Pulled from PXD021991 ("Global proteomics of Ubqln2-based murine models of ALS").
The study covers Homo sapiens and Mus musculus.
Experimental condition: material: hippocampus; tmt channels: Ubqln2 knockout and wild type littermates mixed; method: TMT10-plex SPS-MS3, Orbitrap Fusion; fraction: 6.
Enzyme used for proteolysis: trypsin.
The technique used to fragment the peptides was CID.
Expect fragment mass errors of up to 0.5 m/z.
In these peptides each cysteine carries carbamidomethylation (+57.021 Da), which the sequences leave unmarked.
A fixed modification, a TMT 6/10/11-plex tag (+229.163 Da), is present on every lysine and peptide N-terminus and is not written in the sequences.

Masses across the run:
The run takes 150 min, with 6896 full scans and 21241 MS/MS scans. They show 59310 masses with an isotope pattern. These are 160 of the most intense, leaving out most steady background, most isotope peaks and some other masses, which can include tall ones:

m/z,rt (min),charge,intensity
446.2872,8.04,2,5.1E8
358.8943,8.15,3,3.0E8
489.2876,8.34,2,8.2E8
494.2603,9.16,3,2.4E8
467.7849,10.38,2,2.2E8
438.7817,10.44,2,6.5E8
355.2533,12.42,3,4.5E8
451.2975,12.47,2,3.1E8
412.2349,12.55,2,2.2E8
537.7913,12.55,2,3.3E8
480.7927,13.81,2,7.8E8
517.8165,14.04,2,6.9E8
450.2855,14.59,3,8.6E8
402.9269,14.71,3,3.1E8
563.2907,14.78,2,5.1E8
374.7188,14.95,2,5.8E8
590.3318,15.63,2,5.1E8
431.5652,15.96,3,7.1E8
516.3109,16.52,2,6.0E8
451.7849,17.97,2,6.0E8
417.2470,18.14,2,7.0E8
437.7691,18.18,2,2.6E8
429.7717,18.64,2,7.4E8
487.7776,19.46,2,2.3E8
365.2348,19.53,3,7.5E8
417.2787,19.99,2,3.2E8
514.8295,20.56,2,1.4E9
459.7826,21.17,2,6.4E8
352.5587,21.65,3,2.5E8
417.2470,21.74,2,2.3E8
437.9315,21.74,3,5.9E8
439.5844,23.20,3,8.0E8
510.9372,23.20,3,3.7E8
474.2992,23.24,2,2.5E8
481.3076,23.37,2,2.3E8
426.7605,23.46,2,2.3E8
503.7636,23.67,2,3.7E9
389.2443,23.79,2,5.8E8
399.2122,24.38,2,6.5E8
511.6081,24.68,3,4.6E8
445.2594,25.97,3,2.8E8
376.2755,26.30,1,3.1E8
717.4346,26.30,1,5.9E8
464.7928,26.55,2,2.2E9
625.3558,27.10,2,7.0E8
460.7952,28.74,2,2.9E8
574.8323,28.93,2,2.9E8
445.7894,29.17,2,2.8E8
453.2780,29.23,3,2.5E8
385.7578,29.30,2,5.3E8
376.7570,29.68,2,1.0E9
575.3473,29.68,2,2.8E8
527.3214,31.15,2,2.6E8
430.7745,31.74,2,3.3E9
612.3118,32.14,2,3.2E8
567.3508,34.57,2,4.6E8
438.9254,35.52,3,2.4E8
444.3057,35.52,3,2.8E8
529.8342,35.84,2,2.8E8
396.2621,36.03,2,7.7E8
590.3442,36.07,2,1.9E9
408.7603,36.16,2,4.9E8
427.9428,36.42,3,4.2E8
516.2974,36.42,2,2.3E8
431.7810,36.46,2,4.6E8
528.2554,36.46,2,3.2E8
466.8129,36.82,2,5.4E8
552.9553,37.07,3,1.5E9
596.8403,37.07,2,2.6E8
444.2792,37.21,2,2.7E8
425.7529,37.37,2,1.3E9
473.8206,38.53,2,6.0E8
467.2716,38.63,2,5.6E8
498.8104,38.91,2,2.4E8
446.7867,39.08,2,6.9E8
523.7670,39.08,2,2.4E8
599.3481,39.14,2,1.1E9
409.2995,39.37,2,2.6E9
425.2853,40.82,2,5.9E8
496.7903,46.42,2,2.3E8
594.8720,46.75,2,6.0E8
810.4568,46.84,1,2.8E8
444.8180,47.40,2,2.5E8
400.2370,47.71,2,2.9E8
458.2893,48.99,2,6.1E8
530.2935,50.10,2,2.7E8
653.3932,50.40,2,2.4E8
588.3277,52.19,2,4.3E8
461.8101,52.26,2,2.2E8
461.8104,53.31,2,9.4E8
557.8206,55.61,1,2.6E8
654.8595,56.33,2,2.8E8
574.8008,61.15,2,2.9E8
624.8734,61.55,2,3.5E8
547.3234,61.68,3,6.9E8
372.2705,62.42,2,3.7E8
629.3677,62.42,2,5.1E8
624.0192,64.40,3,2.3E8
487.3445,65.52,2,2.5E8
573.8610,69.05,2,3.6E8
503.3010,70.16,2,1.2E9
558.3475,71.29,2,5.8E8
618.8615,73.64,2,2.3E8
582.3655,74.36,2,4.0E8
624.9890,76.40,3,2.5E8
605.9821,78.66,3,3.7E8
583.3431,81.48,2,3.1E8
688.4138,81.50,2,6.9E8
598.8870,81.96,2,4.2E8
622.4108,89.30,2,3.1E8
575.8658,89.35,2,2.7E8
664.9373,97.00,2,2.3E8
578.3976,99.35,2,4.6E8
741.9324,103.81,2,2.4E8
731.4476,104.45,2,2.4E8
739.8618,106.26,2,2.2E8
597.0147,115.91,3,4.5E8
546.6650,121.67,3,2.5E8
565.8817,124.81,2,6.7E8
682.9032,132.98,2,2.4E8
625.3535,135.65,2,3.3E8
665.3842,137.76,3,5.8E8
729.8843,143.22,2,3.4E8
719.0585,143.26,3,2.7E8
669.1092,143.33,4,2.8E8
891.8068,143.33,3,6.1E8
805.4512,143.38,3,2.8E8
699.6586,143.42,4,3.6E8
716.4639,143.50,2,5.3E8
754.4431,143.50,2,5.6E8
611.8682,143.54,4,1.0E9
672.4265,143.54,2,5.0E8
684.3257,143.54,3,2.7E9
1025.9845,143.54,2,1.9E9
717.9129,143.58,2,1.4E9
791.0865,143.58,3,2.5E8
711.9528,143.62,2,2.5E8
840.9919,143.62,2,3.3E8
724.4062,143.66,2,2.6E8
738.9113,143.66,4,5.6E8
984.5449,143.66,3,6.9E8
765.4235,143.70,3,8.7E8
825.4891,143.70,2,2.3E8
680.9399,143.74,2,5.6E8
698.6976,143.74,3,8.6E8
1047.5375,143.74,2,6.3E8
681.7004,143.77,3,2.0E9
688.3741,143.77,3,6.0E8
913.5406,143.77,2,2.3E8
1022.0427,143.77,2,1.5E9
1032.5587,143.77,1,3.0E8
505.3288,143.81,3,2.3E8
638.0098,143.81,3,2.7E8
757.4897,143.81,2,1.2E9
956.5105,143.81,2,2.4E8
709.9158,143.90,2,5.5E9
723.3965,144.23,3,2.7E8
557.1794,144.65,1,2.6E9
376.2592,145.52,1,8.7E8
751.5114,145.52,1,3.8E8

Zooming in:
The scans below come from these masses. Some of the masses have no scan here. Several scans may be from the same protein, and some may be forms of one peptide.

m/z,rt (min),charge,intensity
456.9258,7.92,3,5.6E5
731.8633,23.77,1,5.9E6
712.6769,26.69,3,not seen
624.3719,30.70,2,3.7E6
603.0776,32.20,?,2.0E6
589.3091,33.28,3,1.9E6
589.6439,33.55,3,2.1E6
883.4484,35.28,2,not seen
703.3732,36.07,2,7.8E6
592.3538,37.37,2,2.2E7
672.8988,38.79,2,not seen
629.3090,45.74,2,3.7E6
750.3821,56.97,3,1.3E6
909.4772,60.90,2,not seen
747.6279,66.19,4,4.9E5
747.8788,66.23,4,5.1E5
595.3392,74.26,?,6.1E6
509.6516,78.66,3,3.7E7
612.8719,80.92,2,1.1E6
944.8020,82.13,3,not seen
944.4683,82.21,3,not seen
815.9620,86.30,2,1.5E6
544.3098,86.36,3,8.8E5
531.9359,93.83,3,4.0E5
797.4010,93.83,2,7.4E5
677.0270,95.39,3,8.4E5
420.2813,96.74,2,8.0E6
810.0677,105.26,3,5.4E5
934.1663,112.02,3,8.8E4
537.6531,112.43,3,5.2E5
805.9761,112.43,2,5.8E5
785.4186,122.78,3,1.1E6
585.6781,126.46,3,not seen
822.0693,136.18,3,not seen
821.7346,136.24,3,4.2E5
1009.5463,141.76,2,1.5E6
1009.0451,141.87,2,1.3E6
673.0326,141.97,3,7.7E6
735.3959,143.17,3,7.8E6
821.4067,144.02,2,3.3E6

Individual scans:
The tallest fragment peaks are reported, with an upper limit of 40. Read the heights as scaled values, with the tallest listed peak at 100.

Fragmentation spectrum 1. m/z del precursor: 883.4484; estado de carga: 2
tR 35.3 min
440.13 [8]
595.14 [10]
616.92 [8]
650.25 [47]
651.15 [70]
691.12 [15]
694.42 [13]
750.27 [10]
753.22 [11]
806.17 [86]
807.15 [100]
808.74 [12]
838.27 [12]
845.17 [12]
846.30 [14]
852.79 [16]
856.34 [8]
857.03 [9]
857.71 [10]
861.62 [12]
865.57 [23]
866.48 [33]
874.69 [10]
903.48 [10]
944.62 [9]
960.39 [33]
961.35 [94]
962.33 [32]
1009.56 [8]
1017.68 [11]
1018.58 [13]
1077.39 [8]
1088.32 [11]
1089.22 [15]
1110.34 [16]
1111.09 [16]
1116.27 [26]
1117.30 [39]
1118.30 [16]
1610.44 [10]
Identified fragments: 806.17 is b6 or y8; 650.25 is y6; 960.39 is y10; 1116.27 is b10; 691.12 is b5; 845.17 is b7-18; 1088.32 is a10; 903.48 is y9
Rank 1: GSSTEDGPGVPPPSPR
Confidence: 0.90

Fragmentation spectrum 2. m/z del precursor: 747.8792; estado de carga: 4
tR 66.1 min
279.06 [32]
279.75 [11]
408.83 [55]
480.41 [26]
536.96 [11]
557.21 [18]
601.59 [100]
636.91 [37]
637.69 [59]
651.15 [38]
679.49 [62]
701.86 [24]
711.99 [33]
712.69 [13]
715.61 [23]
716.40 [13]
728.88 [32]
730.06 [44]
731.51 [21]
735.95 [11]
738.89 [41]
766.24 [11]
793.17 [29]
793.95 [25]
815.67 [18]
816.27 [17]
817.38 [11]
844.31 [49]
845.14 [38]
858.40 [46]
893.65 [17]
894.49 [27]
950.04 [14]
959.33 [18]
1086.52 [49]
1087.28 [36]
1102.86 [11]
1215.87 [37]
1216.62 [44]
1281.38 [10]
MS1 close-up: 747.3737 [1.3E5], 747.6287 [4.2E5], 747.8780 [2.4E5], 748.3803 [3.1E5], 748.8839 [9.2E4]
Identified fragments: 601.59 is b9^2+; 679.49 is b11^2+; 408.83 is y7^2+; 844.31 is y16^2+; 1086.52 is b19^2+; 858.40 is b14^2+; 651.15 is b10^2+; 1215.87 is b22^2+; 728.88 is b12^2+; 480.41 is b7^2+; 701.86 is y13^2+; 959.33 is b7; 815.67 is y15^2+; 557.21 is y4; 766.24 is y14^2+; 536.96 is b8^2+
Rank 1: RVQTASSIEVGVEEPASSDSGDERPR isolated at M+1
Confidence: 0.90

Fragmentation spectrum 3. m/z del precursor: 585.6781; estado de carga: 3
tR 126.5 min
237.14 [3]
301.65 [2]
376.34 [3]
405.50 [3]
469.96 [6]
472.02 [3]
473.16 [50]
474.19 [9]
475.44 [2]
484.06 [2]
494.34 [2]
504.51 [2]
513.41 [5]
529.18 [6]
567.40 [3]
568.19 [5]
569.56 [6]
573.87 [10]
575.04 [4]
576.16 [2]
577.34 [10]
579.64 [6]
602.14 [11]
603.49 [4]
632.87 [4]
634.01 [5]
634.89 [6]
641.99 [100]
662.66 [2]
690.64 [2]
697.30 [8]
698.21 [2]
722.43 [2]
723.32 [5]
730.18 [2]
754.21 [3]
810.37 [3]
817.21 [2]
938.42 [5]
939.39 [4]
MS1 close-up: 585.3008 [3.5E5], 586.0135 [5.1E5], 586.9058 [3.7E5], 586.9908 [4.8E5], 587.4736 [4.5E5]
Identified fragments: 641.99 is b9^2+; 473.16 is y2; 602.14 is y3; 577.34 is b8^2+; 474.19 is y2 M+1; 697.30 is b4; 529.18 is b2; 938.42 is b6; 513.41 is b7^2+; 568.19 is b8-18^2+; 632.87 is b9-18^2+; 810.37 is b5; 237.14 is y2^2+; 730.18 is y4; 698.21 is b4 M+1
Rank 1: IWPALQSQEPK
Confidence: 0.99

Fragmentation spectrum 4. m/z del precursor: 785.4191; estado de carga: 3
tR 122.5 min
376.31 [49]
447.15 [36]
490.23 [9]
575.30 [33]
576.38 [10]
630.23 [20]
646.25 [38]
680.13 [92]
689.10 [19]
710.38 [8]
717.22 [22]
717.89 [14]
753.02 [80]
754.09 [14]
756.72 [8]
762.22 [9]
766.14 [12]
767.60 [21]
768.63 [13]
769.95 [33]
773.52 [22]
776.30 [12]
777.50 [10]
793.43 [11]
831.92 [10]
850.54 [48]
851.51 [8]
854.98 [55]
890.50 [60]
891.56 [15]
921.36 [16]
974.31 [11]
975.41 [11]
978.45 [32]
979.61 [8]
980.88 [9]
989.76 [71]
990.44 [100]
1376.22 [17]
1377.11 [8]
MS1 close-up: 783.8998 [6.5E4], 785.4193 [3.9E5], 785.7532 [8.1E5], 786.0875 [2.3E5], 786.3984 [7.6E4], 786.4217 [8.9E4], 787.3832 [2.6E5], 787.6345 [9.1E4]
Identified fragments: 990.44 is b19^2+; 753.02 is b14^2+; 890.50 is b17^2+; 854.98 is b16^2+; 376.31 is y1; 850.54 is y6; 646.25 is y4; 447.15 is y2; 575.30 is y3; 769.95 is y14^2+; 978.45 is y8; 717.22 is b13^2+ or y13-18^2+; 630.23 is b11-18^2+; 689.10 is b12^2+; 921.36 is y7; 776.30 is y5-17; 793.43 is y5; 974.31 is b8; 576.38 is y3 M+1; 980.88 is b19-18^2+; 979.61 is y8 M+1
Rank 1: AVVN[Ammonia-loss]GYSASDTVGAGFAQAK
Confidence: 0.65

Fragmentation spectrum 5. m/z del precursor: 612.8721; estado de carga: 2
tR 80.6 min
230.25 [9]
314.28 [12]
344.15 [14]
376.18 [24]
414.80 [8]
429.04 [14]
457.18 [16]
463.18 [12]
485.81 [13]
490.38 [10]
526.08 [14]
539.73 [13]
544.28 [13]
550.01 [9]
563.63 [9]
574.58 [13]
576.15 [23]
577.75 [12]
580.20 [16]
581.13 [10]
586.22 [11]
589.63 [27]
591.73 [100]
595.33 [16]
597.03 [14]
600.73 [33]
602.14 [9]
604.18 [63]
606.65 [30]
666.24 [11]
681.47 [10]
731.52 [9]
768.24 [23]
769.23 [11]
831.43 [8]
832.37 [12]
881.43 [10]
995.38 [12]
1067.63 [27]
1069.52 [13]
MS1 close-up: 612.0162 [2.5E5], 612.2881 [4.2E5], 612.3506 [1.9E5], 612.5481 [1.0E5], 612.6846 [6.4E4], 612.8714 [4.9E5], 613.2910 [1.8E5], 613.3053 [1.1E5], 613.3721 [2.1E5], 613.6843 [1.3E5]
Identified fragments: 604.18 is precursor-18^2+; 376.18 is y1; 768.24 is y5; 457.18 is b2; 344.15 is b1; 544.28 is b3; 832.37 is b6-17; 463.18 is y2; 769.23 is y5 M+1; 881.43 is y6; 681.47 is y4; 831.43 is b6-18
Rank 1: NLSAFSK
Confidence: 0.95

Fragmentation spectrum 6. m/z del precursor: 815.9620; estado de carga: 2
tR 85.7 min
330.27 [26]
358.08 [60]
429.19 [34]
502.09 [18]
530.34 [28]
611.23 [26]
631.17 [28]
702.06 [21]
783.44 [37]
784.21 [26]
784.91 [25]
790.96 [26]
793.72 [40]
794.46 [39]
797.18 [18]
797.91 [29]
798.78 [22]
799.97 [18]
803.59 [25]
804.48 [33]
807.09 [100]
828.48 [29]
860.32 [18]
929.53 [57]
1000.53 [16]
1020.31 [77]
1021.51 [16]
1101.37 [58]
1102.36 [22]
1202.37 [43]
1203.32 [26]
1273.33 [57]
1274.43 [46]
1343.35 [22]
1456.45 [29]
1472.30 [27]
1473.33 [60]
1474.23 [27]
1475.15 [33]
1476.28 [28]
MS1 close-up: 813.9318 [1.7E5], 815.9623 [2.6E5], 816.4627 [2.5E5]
Identified fragments: 807.09 is precursor-18^2+; 1020.31 is b8; 358.08 is b1; 1101.37 is y10; 1273.33 is y12; 929.53 is y8; 1274.43 is y12 M+1; 1202.37 is y11; 429.19 is b2; 828.48 is y7; 1456.45 is b12; 631.17 is b4; 530.34 is b3; 1203.32 is y11 M+1; 330.27 is a1; 611.23 is y5; 1343.35 is b11; 1102.36 is y10 M+1; 702.06 is b5; 502.09 is a3; 860.32 is b7; 1000.53 is y9
Rank 1: QATTATGCPLLIR
Confidence: 0.99

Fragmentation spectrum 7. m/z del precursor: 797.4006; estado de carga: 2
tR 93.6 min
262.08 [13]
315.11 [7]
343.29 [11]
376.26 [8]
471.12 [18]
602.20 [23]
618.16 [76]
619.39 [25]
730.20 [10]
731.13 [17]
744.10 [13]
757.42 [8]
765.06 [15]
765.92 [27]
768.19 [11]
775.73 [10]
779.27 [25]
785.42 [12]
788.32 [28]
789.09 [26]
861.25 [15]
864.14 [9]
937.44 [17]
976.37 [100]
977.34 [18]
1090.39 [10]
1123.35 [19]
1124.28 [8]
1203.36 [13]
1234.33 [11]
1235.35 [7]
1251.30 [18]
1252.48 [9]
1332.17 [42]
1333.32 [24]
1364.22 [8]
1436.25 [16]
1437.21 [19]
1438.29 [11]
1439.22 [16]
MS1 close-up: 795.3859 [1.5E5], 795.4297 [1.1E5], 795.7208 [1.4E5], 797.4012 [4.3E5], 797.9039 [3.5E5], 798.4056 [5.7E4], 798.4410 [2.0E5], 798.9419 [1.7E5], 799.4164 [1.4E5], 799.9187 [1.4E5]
Identified fragments: 976.37 is b6; 618.16 is y5; 788.32 is precursor-18^2+; 602.20 is b3; 1123.35 is y9; 471.12 is b2; 977.34 is b6 M+1; 1251.30 is y10; 861.25 is b5; 1203.36 is b8; 262.08 is y2; 343.29 is b1; 1234.33 is y10-17; 730.20 is b4; 1090.39 is b7; 864.14 is y7; 1252.48 is y10 M+1; 1124.28 is y9 M+1; 1235.35 is y10-17 M+1; 315.11 is a1
Rank 1: LQMQMDNLESR
Confidence: 0.99

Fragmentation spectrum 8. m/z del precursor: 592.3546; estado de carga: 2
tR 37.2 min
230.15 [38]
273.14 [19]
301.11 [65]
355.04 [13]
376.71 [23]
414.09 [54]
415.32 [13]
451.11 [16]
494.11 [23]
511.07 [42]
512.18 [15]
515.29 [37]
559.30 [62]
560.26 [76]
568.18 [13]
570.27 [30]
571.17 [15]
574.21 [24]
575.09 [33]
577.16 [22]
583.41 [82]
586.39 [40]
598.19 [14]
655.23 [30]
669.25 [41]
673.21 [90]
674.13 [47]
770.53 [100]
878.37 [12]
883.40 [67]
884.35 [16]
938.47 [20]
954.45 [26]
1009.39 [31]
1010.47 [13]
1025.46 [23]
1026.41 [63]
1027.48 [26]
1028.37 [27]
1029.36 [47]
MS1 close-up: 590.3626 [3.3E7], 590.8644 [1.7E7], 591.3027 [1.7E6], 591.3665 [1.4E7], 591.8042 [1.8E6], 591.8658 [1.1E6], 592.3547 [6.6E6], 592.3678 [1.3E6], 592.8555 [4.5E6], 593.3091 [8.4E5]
Identified fragments: 770.53 is y8 or b6; 673.21 is b5; 583.41 is precursor-18^2+; 883.40 is y9; 301.11 is b1; 414.09 is y4 or b2; 674.13 is b5 M+1; 511.07 is y5; 669.25 is y7; 586.39 is b4; 515.29 is b3; 1009.39 is b9; 655.23 is b5-18; 494.11 is y5-17; 376.71 is y8-18^2+; 938.47 is b8; 273.14 is a1; 884.35 is y9 M+1; 512.18 is y5 M+1; 598.19 is y6; 568.18 is b4-18; 1010.47 is b9 M+1
Rank 1: ALTASPPAAR
Confidence: 0.99

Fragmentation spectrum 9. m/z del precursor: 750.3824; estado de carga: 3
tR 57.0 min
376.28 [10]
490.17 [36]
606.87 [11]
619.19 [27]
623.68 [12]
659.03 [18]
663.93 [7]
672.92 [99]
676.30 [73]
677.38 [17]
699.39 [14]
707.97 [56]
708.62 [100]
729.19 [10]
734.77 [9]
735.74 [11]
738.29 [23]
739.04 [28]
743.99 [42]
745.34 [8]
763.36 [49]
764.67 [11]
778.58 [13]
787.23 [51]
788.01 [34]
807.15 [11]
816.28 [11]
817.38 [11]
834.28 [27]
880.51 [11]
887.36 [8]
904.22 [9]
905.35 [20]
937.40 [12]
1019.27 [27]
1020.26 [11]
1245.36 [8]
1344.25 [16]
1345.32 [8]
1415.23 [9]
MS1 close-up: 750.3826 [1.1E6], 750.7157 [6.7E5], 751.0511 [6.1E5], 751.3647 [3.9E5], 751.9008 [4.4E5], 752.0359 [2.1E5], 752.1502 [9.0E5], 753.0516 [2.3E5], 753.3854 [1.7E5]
Identified fragments: 708.62 is b12^2+; 672.92 is b11^2+; 676.30 is y4; 787.23 is b14^2+; 763.36 is y5; 743.99 is b13^2+; 490.17 is y2; 834.28 is y6; 1019.27 is b8; 619.19 is y3; 738.29 is y12^2+; 905.35 is y7; 677.38 is y4 M+1; 699.39 is b12-18^2+; 623.68 is b10^2+; 937.40 is b17^2+; 816.28 is y6-18 or b15^2+; 1020.26 is b8 M+1; 606.87 is y10-18^2+; 880.51 is b16^2+; 376.28 is y1; 729.19 is y12-17^2+ or y12-18^2+; 734.77 is b13-18^2+; 904.22 is b7; 1245.36 is b10; 887.36 is y7-18 or b7-17; 745.34 is y5-18; 663.93 is b11-18^2+
Rank 1: VSTNGSEDPEVAASGENK
Confidence: 0.99

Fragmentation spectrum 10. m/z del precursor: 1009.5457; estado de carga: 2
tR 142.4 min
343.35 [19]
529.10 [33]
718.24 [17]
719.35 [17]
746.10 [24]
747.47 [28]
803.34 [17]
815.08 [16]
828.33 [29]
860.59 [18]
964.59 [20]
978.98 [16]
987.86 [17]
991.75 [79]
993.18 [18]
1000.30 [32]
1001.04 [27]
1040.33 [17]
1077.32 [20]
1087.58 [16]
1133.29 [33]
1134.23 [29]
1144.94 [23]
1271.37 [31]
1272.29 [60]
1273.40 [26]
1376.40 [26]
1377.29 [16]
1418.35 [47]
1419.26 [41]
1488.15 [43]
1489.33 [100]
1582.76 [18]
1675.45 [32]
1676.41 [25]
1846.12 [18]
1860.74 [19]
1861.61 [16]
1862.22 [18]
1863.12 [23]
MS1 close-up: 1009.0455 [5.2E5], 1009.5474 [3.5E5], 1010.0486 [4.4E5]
Identified fragments: 1418.35 is y15; 1419.26 is y15 M+1; 529.10 is y4; 1271.37 is y14; 746.10 is b4; 803.34 is b5; 718.24 is a4
Rank 1: LQQFGGASTAGGALPWAR isolated at M+1
Confidence: 0.55

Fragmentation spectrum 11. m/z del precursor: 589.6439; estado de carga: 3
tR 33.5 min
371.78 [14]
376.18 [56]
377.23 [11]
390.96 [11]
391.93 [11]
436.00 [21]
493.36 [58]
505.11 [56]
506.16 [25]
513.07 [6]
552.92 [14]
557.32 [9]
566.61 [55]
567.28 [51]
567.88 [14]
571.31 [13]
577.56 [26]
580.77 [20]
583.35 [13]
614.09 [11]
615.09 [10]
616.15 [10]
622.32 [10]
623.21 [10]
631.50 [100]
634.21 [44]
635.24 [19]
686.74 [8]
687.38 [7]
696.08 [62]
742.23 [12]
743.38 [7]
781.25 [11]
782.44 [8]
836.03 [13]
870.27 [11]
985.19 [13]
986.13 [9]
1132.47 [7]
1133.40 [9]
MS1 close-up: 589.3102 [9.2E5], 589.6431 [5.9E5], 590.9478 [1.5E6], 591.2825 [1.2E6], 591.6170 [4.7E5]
Identified fragments: 631.50 is b8^2+; 696.08 is b9^2+; 493.36 is b6^2+; 505.11 is y2; 376.18 is y1; 566.61 is b7^2+; 634.21 is y3; 506.16 is y2 M+1; 436.00 is b5^2+; 635.24 is y3 M+1; 583.35 is precursor-18^3+; 985.19 is b6; 742.23 is b4; 377.23 is y1 M+1; 870.27 is b5; 390.96 is y4^2+; 614.09 is b3; 781.25 is y4; 622.32 is b8-18^2+; 986.13 is b6 M+1; 686.74 is b9-18^2+; 1132.47 is b7; 743.38 is b4 M+1; 513.07 is y6^2+
Rank 1: QQQQQDFEEK isolated at M+1
Confidence: 0.99

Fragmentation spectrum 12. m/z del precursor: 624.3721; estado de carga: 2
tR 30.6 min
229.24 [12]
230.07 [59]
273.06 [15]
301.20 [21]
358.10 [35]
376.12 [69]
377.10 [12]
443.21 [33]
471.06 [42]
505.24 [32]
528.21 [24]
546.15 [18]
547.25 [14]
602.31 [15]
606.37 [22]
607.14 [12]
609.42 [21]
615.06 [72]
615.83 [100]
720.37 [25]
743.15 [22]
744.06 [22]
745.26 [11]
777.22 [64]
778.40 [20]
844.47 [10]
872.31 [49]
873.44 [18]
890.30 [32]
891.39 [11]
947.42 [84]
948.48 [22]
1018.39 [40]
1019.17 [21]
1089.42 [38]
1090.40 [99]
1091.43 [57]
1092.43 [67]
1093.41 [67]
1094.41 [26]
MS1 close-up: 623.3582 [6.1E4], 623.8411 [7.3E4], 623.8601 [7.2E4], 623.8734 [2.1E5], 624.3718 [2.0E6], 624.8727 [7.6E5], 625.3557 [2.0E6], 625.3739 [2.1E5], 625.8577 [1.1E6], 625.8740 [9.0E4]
Identified fragments: 947.42 is y7; 376.12 is y1; 777.22 is y5; 872.31 is b7; 471.06 is b3; 358.10 is b2; 443.21 is a3; 890.30 is y6; 505.24 is y2; 720.37 is y4; 528.21 is b4; 948.48 is y7 M+1; 743.15 is b6; 301.20 is b1; 778.40 is y5 M+1; 873.44 is b7 M+1; 273.06 is a1; 377.10 is y1 M+1; 891.39 is y6 M+1
Rank 1: AGLGSQEK
Confidence: 0.99

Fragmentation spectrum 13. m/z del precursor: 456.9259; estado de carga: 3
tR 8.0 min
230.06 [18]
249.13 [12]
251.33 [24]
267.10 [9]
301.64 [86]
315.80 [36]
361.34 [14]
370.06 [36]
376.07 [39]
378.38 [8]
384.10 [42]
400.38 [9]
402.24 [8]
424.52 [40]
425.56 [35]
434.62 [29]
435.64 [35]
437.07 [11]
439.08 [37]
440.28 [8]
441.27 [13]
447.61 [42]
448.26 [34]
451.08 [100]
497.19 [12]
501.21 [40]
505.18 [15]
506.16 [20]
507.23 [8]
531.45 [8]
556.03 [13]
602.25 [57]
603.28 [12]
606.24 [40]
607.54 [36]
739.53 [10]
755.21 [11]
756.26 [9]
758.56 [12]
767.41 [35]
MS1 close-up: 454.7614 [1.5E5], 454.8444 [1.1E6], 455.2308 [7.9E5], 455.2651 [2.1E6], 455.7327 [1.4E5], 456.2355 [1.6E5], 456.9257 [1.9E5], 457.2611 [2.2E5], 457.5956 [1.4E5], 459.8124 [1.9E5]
Identified fragments: 451.08 is precursor-18^3+; 301.64 is y3^2+; 602.25 is y3; 384.10 is b4^2+; 501.21 is b2; 376.07 is y1; 370.06 is y4^2+; 315.80 is b3^2+; 767.41 is b4; 434.62 is y5^2+; 251.33 is b2^2+; 505.18 is y2; 361.34 is y4-18^2+; 497.19 is b6^2+; 603.28 is y3 M+1
Rank 1: RDEHPEK
Confidence: 0.98

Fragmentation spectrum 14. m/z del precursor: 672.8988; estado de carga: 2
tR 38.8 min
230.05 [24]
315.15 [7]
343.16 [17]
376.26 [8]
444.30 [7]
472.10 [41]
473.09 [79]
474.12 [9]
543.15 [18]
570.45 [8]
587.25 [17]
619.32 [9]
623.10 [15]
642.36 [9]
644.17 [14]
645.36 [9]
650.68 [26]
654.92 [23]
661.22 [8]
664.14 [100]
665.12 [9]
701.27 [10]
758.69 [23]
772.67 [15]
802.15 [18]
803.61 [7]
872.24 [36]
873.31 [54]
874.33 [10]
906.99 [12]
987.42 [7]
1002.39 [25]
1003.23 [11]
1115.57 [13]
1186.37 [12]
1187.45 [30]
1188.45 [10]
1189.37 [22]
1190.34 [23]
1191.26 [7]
Identified fragments: 664.14 is precursor-18^2+; 473.09 is y2; 873.31 is y6; 472.10 is b2; 872.24 is b6; 1002.39 is y7; 543.15 is b3; 802.15 is y5; 343.16 is b1; 587.25 is y3; 644.17 is b4; 1003.23 is y7 M+1; 701.27 is y4; 874.33 is y6 M+1; 474.12 is y2 M+1; 376.26 is y1; 444.30 is a2; 315.15 is a1
Rank 1: LEATNNPK
Confidence: 0.99

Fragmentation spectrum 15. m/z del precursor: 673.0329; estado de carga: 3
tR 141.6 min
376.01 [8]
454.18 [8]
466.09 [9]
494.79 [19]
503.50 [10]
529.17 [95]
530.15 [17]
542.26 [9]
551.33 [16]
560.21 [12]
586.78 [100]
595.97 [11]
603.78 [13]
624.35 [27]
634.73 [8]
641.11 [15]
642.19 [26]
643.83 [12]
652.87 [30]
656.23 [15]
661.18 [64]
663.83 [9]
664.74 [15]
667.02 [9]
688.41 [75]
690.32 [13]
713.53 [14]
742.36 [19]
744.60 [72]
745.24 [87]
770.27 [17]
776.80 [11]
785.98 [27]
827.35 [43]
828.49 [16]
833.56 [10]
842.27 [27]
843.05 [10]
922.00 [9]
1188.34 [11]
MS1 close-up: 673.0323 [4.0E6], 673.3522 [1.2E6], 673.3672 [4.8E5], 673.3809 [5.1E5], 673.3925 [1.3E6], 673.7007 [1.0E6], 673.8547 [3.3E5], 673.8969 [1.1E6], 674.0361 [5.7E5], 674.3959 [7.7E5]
Identified fragments: 586.78 is b10-18^2+; 529.17 is y4; 745.24 is b14^2+; 688.41 is b13^2+; 827.35 is y8; 652.87 is b12^2+; 624.35 is b11^2+ or y5-18; 642.19 is y5; 530.15 is y4 M+1; 770.27 is y7; 828.49 is y8 M+1; 551.33 is b9-18^2+; 713.53 is y6; 560.21 is b9^2+; 643.83 is b12-18^2+; 595.97 is b10^2+; 667.02 is precursor-18^3+; 922.00 is b17^2+; 454.18 is b2-17
Rank 1: LQQFGGASTAGGALPWAR
Confidence: 0.90

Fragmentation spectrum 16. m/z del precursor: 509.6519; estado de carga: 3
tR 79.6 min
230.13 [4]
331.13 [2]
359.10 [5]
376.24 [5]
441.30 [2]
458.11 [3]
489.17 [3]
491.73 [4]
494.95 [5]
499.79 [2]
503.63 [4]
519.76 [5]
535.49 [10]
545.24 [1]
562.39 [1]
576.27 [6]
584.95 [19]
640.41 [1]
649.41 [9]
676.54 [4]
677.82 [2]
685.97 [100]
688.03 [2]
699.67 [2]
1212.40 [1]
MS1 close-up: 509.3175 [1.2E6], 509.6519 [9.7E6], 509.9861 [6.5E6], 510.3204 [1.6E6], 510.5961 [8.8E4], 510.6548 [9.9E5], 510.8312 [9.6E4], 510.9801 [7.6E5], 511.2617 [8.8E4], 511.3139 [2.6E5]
Identified fragments: 535.49 is y7^2+; 359.10 is y1-17; 519.76 is b7^2+; 376.24 is y1; 503.63 is precursor-18^3+; 491.73 is y6^2+; 458.11 is b2; 489.17 is y2; 545.24 is b3
Rank 1: DLSRHISLK
Confidence: 0.99

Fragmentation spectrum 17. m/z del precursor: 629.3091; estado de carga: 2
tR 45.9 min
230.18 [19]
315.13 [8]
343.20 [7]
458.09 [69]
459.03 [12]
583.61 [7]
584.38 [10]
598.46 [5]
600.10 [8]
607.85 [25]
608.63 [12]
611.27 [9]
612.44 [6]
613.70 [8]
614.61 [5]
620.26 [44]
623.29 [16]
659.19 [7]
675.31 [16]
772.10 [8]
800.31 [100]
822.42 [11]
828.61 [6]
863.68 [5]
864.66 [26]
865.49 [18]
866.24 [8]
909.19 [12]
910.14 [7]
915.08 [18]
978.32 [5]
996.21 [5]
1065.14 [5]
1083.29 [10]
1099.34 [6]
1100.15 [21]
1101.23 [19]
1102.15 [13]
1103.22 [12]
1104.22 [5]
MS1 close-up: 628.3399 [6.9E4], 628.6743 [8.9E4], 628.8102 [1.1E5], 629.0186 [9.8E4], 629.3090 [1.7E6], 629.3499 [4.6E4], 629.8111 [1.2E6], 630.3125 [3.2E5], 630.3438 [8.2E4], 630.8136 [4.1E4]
Identified fragments: 800.31 is y7; 458.09 is b2; 620.26 is precursor-18^2+; 915.08 is y8; 675.31 is b4; 459.03 is b2 M+1; 909.19 is b6; 822.42 is b5; 1083.29 is b8; 315.13 is a1; 910.14 is b6 M+1; 343.20 is b1; 996.21 is b7; 978.32 is b7-18; 1065.14 is b8-18
Rank 1: LDGCFSSSR
Confidence: 0.99

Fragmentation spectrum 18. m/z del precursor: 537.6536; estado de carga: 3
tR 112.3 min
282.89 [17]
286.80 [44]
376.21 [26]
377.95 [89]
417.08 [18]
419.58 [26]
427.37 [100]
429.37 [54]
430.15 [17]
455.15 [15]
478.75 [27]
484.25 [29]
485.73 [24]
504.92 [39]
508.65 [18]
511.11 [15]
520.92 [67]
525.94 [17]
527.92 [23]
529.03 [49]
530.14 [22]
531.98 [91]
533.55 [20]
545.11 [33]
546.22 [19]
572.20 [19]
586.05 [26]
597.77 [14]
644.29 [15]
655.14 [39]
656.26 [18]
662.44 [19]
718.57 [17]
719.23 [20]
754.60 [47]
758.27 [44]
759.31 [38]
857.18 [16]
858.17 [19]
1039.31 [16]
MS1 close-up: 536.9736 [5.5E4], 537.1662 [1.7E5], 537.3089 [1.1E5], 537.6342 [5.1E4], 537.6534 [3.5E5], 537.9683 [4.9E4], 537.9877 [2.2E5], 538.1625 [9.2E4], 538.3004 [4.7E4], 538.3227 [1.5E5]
Identified fragments: 427.37 is b6^2+; 429.37 is y7^2+; 758.27 is y6; 655.14 is b4; 545.11 is y4; 484.25 is b7^2+; 478.75 is y8^2+; 533.55 is b8^2+ or y9-18^2+; 719.23 is b11^2+; 662.44 is b10^2+; 656.26 is b4 M+1; 417.08 is y3; 857.18 is y7; 644.29 is y5; 597.77 is b9^2+
Rank 1: TVPQVVNVQELR
Confidence: 0.99

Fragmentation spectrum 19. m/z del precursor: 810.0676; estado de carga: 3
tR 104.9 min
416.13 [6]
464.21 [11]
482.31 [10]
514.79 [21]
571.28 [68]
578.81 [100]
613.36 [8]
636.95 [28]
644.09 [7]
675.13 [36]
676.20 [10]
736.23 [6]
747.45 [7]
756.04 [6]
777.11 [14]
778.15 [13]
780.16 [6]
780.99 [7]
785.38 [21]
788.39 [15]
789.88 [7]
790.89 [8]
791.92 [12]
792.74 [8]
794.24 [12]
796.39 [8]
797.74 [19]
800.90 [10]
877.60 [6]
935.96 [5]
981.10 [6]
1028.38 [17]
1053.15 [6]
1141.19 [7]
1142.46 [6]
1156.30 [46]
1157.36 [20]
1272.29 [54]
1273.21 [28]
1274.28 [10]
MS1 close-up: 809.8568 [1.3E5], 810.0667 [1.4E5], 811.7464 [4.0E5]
Identified fragments: 578.81 is y11^2+; 571.28 is b8^2+; 1272.29 is b9; 1156.30 is y11; 675.13 is y6; 1273.21 is b9 M+1; 636.95 is b9^2+; 514.79 is b7^2+; 1157.36 is y11 M+1; 1028.38 is b7; 788.39 is y7; 777.11 is b12^2+; 676.20 is y6 M+1; 644.09 is y12^2+; 416.13 is b2; 877.60 is b14^2+
Rank 1: SVPQEEEIMPPSSLPSN[Deamidated]NSR
Confidence: 0.60
Close rivals: SVPQEEEIMPPSSLPSNN[Deamidated]SR (0.25)
The peaks do not settle the modification site.

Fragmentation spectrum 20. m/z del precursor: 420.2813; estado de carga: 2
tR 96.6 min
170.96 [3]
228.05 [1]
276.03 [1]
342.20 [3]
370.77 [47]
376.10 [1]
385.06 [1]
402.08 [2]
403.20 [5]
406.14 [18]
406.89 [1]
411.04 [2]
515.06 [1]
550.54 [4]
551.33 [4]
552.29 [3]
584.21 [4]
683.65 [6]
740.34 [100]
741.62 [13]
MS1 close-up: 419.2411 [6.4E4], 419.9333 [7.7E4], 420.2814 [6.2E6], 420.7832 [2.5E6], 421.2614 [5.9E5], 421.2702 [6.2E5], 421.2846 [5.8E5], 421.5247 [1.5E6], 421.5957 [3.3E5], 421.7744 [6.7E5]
Identified fragments: no ion series assigned
Rank 1: unidentified

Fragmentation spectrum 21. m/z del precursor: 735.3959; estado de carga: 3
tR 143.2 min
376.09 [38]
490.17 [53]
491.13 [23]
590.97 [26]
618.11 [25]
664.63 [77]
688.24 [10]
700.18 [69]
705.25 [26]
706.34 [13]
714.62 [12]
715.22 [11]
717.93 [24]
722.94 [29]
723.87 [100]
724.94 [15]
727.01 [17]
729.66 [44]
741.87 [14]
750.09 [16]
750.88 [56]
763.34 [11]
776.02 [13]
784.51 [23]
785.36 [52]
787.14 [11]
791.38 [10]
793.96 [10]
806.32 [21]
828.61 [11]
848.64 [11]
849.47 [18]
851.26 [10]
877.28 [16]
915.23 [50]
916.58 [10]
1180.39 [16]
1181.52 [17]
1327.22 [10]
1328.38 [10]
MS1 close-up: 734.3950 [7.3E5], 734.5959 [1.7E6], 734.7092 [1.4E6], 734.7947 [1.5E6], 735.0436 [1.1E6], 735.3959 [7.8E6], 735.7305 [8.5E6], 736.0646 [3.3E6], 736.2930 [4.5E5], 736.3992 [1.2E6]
Identified fragments: 664.63 is b9^2+; 700.18 is b10^2+; 750.88 is b11^2+; 490.17 is y2 or b2; 915.23 is b14^2+; 376.09 is y1; 705.25 is y4; 590.97 is b8^2+; 806.32 is y5; 877.28 is y6; 1180.39 is b8; 706.34 is y4 M+1; 793.96 is b12^2+; 688.24 is y4-17
Rank 1: FIYGNQDLFATSQNK
Confidence: 0.99

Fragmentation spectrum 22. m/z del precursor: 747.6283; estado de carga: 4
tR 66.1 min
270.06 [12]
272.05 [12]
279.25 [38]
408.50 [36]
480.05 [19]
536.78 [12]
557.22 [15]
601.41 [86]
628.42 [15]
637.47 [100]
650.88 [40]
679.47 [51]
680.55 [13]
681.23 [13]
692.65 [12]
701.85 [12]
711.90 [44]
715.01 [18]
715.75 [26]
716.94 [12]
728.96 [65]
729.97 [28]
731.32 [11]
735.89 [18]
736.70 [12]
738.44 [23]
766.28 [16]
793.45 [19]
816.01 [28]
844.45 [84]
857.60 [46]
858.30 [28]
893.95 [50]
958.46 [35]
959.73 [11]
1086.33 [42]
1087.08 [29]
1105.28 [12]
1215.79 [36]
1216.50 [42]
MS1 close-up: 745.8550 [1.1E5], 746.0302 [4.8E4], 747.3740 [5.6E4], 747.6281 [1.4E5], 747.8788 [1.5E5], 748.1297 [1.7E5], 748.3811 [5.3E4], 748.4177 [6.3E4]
Identified fragments: 637.47 is y12^2+; 601.41 is b9^2+; 844.45 is y16^2+; 728.96 is b12^2+; 679.47 is b11^2+; 893.95 is y17^2+; 1216.50 is b22^2+; 1086.33 is b19^2+; 650.88 is b10^2+; 279.25 is y4^2+; 958.46 is y18^2+; 816.01 is y15^2+; 858.30 is b14^2+; 793.45 is b13^2+; 766.28 is y14^2+; 557.22 is y4; 272.05 is y2; 701.85 is y13^2+; 536.78 is b8^2+; 1105.28 is y10; 959.73 is b7
Rank 1: RVQTASSIEVGVEEPASSDSGDERPR
Confidence: 0.99

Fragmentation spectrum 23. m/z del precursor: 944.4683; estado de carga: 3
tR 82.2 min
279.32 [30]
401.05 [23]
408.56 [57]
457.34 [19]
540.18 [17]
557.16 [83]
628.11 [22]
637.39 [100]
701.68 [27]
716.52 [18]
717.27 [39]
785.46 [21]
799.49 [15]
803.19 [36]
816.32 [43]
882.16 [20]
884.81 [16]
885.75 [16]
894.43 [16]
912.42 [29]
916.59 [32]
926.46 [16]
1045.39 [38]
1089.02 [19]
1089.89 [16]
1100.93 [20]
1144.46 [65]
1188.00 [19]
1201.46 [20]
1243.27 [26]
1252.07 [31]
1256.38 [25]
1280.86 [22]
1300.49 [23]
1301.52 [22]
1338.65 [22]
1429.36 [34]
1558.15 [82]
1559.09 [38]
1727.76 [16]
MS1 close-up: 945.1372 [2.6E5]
Relative to scan 22, the neutral mass is about 156.10 Da lighter. Shared peaks include scan 22's y4, y12^2+ and y13^2+. Moved by the same mass: that scan's b7 to 803.19 (b6 here).
Identified fragments: 637.39 is y12^2+; 557.16 is y4; 1144.46 is b9; 408.56 is y7^2+; 816.32 is y7; 1045.39 is b8; 803.19 is b6; 1429.36 is b12; 916.59 is b7; 1252.07 is y24^2+; 701.68 is y13^2+; 1243.27 is y24-18^2+ or y24-17^2+; 1256.38 is y12-17; 1300.49 is b11; 628.11 is y12-18^2+; 1301.52 is b11 M+1; 1280.86 is b23^2+; 1201.46 is b10; 1188.00 is y23^2+; 457.34 is b2 or y8-18^2+; 540.18 is b3-18 or y4-17; 884.81 is y17-18^2+
Rank 1: VQTASSIEVGVEEPASSDSGDERPR
Confidence: 0.99

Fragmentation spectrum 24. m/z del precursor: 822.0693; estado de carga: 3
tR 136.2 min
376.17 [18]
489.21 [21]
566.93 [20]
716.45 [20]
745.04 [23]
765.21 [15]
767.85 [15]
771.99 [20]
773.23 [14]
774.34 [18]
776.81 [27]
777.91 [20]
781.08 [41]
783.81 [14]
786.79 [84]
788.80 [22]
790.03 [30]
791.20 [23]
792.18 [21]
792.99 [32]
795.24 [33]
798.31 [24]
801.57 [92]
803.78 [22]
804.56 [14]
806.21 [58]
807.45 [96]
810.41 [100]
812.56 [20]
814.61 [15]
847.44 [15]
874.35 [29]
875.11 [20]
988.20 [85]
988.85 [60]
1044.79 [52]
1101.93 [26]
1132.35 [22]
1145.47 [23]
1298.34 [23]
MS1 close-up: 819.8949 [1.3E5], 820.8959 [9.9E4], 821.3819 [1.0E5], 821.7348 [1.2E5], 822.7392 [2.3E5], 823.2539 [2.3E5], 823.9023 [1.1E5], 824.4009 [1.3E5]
Identified fragments: 988.20 is b15^2+; 1044.79 is b16^2+; 874.35 is b13^2+; 1101.93 is b17^2+; 745.04 is b11^2+; 1145.47 is b18^2+; 1132.35 is b8; 489.21 is y4; 566.93 is b8^2+; 716.45 is y6; 376.17 is y3; 847.44 is y7
Rank 1: LSEDEEAEVQEQMNLLNSR isolated at M+1
Confidence: 0.90

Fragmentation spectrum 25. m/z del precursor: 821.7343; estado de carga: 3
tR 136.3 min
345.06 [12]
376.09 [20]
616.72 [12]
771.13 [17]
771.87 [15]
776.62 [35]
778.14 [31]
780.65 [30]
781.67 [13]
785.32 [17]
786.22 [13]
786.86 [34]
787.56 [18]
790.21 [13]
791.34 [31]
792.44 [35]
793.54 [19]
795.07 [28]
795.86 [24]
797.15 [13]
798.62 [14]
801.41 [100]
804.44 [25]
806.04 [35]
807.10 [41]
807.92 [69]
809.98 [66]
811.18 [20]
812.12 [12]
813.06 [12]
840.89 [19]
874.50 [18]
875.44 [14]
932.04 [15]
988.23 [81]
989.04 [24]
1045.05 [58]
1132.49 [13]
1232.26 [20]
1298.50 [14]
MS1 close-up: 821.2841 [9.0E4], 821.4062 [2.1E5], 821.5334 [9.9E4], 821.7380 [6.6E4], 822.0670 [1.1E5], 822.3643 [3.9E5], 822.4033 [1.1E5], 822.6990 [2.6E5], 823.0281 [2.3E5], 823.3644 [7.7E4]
Identified fragments: 988.23 is b15^2+; 376.09 is y3; 874.50 is b13^2+; 785.32 is b5-18; 1132.49 is b8; 616.72 is y10^2+ or b9^2+
Rank 1: LSEDEEAEVQEQMNLLNSR
Confidence: 0.60

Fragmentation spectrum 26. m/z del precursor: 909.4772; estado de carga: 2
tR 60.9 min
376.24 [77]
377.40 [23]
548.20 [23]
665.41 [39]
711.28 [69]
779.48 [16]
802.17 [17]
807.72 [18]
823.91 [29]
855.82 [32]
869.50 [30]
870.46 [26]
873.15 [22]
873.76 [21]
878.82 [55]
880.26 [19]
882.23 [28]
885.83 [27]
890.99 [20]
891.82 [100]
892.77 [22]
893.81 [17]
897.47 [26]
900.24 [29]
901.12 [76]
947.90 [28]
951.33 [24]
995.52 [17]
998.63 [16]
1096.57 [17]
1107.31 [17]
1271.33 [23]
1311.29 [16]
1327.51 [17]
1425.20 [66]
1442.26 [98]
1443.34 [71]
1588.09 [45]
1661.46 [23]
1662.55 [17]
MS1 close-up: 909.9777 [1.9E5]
Identified fragments: 376.24 is y1; 711.28 is y4; 665.41 is b4; 900.24 is precursor-18^2+; 377.40 is y1 M+1; 548.20 is y3; 1096.57 is y8; 1107.31 is b9; 1327.51 is b11; 779.48 is b6
Rank 1: YNGTGGQSIYGDK
Confidence: 0.99

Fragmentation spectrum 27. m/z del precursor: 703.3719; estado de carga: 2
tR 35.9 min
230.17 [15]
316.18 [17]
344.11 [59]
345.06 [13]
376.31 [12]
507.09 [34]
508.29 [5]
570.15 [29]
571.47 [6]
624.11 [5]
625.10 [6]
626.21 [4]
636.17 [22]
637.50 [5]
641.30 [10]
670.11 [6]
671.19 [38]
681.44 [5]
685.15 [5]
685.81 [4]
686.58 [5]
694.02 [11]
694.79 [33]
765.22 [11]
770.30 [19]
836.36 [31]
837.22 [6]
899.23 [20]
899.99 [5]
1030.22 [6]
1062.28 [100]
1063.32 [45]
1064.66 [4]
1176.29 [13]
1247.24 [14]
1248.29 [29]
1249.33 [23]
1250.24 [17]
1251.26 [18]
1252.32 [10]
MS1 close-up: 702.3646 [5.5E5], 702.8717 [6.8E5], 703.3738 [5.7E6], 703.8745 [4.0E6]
Identified fragments: 1062.28 is y7; 344.11 is b1; 1063.32 is y7 M+1; 507.09 is y2; 836.36 is y5; 570.15 is b3; 636.17 is y3; 899.23 is b6; 770.30 is b5; 316.18 is a1; 376.31 is y1; 694.02 is precursor-18^2+; 765.22 is y4; 641.30 is b4; 837.22 is y5 M+1; 1030.22 is b7; 508.29 is y2 M+1; 624.11 is b4-17
Rank 1: NPEAEEMK
Confidence: 0.99

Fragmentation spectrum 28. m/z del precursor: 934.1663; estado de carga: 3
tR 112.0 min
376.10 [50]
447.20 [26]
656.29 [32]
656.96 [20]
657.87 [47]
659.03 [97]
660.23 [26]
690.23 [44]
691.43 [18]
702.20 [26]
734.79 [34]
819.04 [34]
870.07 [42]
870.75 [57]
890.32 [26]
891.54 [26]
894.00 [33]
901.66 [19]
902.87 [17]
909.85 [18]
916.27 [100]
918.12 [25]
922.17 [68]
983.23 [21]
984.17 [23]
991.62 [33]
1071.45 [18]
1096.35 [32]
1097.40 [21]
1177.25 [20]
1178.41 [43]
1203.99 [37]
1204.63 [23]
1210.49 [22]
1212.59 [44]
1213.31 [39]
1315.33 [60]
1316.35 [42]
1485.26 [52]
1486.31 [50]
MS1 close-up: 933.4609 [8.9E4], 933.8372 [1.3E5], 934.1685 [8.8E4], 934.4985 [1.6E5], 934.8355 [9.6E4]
Identified fragments: 376.10 is y1; 657.87 is y10^2+; 1212.59 is b22^2+; 690.23 is y4; 656.29 is b11^2+; 1096.35 is b9; 447.20 is y2; 890.32 is y6; 1210.49 is b10; 1097.40 is b9 M+1; 1177.25 is b21^2+; 1071.45 is y18^2+
Rank 1: LGSTAPQVLNTSSPAQQAENEAK isolated at M+1
Confidence: 0.35
Close rivals: LGSTAPQVLNTSSPAQQ[Deamidated]AENEAK (0.25); LGSTAPQVLN[Deamidated]TSSPAQQAENEAK (0.10); LGSTAPQVLNTSSPAQ[Deamidated]QAENEAK (0.05)

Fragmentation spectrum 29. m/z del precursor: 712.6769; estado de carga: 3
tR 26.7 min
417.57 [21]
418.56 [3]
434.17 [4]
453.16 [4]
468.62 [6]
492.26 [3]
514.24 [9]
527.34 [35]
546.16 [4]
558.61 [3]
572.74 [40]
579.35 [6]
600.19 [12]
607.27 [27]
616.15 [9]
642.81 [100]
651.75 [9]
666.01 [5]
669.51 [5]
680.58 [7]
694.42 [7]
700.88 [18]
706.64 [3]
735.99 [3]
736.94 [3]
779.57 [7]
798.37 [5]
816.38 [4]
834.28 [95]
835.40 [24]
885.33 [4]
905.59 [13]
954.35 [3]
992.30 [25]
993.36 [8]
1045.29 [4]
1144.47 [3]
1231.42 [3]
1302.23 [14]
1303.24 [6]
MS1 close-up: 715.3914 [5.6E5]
Identified fragments: 642.81 is b10-18^2+; 834.28 is y8; 572.74 is b8^2+; 607.27 is b9-18^2+; 992.30 is y10; 835.40 is y8 M+1; 417.57 is y8^2+; 1302.23 is b10; 905.59 is y9; 600.19 is b3; 616.15 is b9^2+; 651.75 is b10^2+; 993.36 is y10 M+1; 1303.24 is b10 M+1; 579.35 is y5; 798.37 is b5; 666.01 is y6; 1045.29 is b7; 546.16 is y11^2+; 816.38 is y8-18; 453.16 is y9^2+; 885.33 is b6; 1144.47 is b8; 706.64 is precursor-18^3+; 492.26 is y4; 735.99 is b12^2+; 1231.42 is b9
Rank 1: QNQPTSCVSAPASSETSR
Confidence: 0.99

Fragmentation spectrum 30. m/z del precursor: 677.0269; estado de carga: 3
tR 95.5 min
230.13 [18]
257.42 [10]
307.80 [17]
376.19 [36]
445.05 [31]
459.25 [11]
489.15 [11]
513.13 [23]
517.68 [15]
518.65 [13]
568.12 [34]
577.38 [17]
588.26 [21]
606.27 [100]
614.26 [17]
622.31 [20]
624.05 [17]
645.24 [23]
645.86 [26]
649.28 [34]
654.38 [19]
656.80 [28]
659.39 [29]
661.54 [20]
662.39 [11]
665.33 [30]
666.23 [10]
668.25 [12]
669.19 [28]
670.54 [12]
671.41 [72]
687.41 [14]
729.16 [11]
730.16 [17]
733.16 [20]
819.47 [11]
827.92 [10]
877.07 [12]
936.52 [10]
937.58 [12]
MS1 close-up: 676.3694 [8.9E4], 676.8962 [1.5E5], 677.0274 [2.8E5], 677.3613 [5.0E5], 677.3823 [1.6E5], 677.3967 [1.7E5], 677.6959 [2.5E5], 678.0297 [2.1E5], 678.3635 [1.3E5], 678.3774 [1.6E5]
Identified fragments: 376.19 is y1; 568.12 is b9-18^2+; 445.05 is b7^2+; 669.19 is b5-18; 513.13 is y2; 307.80 is y3^2+; 577.38 is b9^2+; 614.26 is y3; 517.68 is b8-18^2+; 687.41 is b5; 489.15 is y6^2+; 459.25 is a3; 729.16 is y4
Rank 1: GAESITTYTFN[Deamidated]THK
Confidence: 0.75

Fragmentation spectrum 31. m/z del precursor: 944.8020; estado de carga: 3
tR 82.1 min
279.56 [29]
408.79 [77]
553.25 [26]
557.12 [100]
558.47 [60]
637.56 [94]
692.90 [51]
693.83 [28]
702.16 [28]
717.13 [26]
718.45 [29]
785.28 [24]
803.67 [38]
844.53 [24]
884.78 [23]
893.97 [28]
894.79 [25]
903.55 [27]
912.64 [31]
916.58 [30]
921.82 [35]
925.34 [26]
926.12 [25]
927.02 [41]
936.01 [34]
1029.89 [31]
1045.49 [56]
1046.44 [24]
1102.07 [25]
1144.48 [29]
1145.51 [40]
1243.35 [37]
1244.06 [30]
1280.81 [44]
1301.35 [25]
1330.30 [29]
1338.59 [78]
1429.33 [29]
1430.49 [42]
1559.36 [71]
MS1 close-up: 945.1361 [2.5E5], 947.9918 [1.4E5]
Identified fragments: 557.12 is y4; 637.56 is y12^2+; 408.79 is y7^2+; 558.47 is b3; 1045.49 is b8; 1280.81 is b23^2+; 916.58 is b7; 1144.48 is b9; 279.56 is b3^2+ or y4^2+; 893.97 is y17^2+; 702.16 is y13^2+; 553.25 is y10^2+; 1102.07 is y21^2+; 844.53 is y16^2+; 785.28 is b6-18; 1046.44 is b8 M+1; 884.78 is y17-18^2+
Rank 1: VQTASSIEVGVEEPASSDSGDERPR isolated at M+1
Confidence: 0.99

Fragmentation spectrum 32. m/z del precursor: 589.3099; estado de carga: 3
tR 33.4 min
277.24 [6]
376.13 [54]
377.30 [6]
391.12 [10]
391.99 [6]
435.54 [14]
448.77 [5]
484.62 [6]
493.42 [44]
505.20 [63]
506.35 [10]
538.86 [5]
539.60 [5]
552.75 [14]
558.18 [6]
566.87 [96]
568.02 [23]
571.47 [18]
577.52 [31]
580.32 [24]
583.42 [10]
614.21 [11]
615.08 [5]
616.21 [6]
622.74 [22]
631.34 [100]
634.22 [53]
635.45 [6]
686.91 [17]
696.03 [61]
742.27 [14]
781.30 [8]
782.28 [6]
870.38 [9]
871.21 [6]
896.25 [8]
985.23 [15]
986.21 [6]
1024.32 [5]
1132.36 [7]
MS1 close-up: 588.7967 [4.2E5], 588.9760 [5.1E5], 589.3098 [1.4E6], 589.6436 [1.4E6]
Identified fragments: 631.34 is b8^2+; 566.87 is b7^2+; 505.20 is y2; 696.03 is b9^2+; 376.13 is y1; 634.22 is y3; 493.42 is b6^2+; 622.74 is b8-18^2+ or b8-17^2+; 686.91 is b9-18^2+; 985.23 is b6; 435.54 is b5^2+; 742.27 is b4; 614.21 is b3; 506.35 is y2 M+1; 391.12 is y4^2+; 583.42 is precursor-18^3+; 870.38 is b5; 781.30 is y4; 896.25 is y5; 1132.36 is b7; 986.21 is b6 M+1; 377.30 is y1 M+1; 616.21 is y3-18; 871.21 is b5 M+1; 448.77 is y5^2+; 615.08 is b3 M+1; 1024.32 is y6
Rank 1: QQQQQDFEEK
Confidence: 0.99

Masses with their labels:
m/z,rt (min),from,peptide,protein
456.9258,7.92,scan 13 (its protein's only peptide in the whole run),RDEHPEK,Dgkd (rests on one peptide)
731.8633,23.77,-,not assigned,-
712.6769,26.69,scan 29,QNQPTSCVSAPASSETSR,Ranbp2
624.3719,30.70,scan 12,AGLGSQEK,Shank1
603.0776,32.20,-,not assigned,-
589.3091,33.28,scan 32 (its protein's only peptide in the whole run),QQQQQDFEEK,Rabep2 (rests on one peptide)
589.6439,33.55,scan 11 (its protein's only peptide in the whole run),QQQQQDFEEK isolated at M+1,Rabep2 (rests on one peptide)
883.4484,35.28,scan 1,GSSTEDGPGVPPPSPR,Shank1
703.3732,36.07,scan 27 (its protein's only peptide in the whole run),NPEAEEMK,Cuedc2 (rests on one peptide)
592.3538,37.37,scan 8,ALTASPPAAR,Shank1
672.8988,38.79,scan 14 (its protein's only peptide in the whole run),LEATNNPK,Lrrn1 (rests on one peptide)
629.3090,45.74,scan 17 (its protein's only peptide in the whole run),LDGCFSSSR,Naga (rests on one peptide)
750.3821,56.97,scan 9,VSTNGSEDPEVAASGENK,Itch
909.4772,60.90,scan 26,YNGTGGQSIYGDK,Ranbp2
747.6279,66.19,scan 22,RVQTASSIEVGVEEPASSDSGDERPR,Wnk2
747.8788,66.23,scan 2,RVQTASSIEVGVEEPASSDSGDERPR isolated at M+1,Wnk2
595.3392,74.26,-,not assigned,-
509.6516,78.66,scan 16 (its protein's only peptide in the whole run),DLSRHISLK,Znf106 (rests on one peptide)
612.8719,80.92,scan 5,NLSAFSK,Ranbp2
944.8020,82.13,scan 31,VQTASSIEVGVEEPASSDSGDERPR isolated at M+1,Wnk2
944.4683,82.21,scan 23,VQTASSIEVGVEEPASSDSGDERPR,Wnk2
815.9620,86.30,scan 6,QATTATGCPLLIR,Mtmr7
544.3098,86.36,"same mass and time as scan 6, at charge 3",QATTATGCPLLIR,Mtmr7
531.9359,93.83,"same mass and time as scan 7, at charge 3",LQMQMDNLESR,Plxna4 (or a close relative)
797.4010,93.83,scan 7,LQMQMDNLESR,Plxna4 (or a close relative)
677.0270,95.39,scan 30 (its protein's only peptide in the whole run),GAESITTYTFN[Deamidated]THK (uncertain),"Cenpv, if the peptide is right (rests on one peptide)"
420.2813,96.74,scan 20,not assigned,-
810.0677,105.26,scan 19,SVPQEEEIMPPSSLPSN[Deamidated]NSR (site uncertain),Fmr1
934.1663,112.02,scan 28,LGSTAPQVLNTSSPAQQAENEAK isolated at M+1 (only a guess),"Nsfl1c, if the peptide is right"
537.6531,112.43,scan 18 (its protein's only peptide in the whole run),TVPQVVNVQELR,Nup214 (rests on one peptide)
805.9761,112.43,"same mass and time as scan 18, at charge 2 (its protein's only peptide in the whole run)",TVPQVVNVQELR,Nup214 (rests on one peptide)
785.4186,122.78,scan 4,AVVN[Ammonia-loss]GYSASDTVGAGFAQAK (uncertain),"Hspa12a, if the peptide is right"
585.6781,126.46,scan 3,IWPALQSQEPK,Wnk2
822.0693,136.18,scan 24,LSEDEEAEVQEQMNLLNSR isolated at M+1,Dmd
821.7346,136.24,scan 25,LSEDEEAEVQEQMNLLNSR (uncertain),"Dmd, if the peptide is right"
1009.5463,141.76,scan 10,LQQFGGASTAGGALPWAR isolated at M+1 (uncertain),"Shank1, if the peptide is right"
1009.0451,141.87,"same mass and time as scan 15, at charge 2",LQQFGGASTAGGALPWAR,Shank1
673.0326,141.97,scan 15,LQQFGGASTAGGALPWAR,Shank1
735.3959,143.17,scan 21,FIYGNQDLFATSQNK,Itch
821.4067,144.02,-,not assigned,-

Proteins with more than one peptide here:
- Scans 1, 8, 12 and 15: 4 peptides of SH3 and multiple ankyrin repeat domains protein 1 (Shank1, D3YZU1). These scans cover residues 1430-1447, 1515-1530 and 1884-1901 of its 2167 residues. Scan 10 may belong here too.
- Scans 2, 3, 22, 23 and 31: 3 peptides of Serine/threonine-protein kinase WNK2 (Wnk2, Q3UH66). These scans cover residues 546-556 and 1735-1760 of its 2149 residues.
- Scans 5, 26 and 29: 3 peptides of E3 SUMO-protein ligase RanBP2 (Ranbp2, Q9ERU9). These scans cover residues 1587-1604, 2433-2439 and 2959-2971 of its 3053 residues.
- Scans 9 and 21: 2 peptides of E3 ubiquitin-protein ligase Itchy (Itch, Q8C863). These scans cover residues 175-192 and 379-393 of its 864 residues.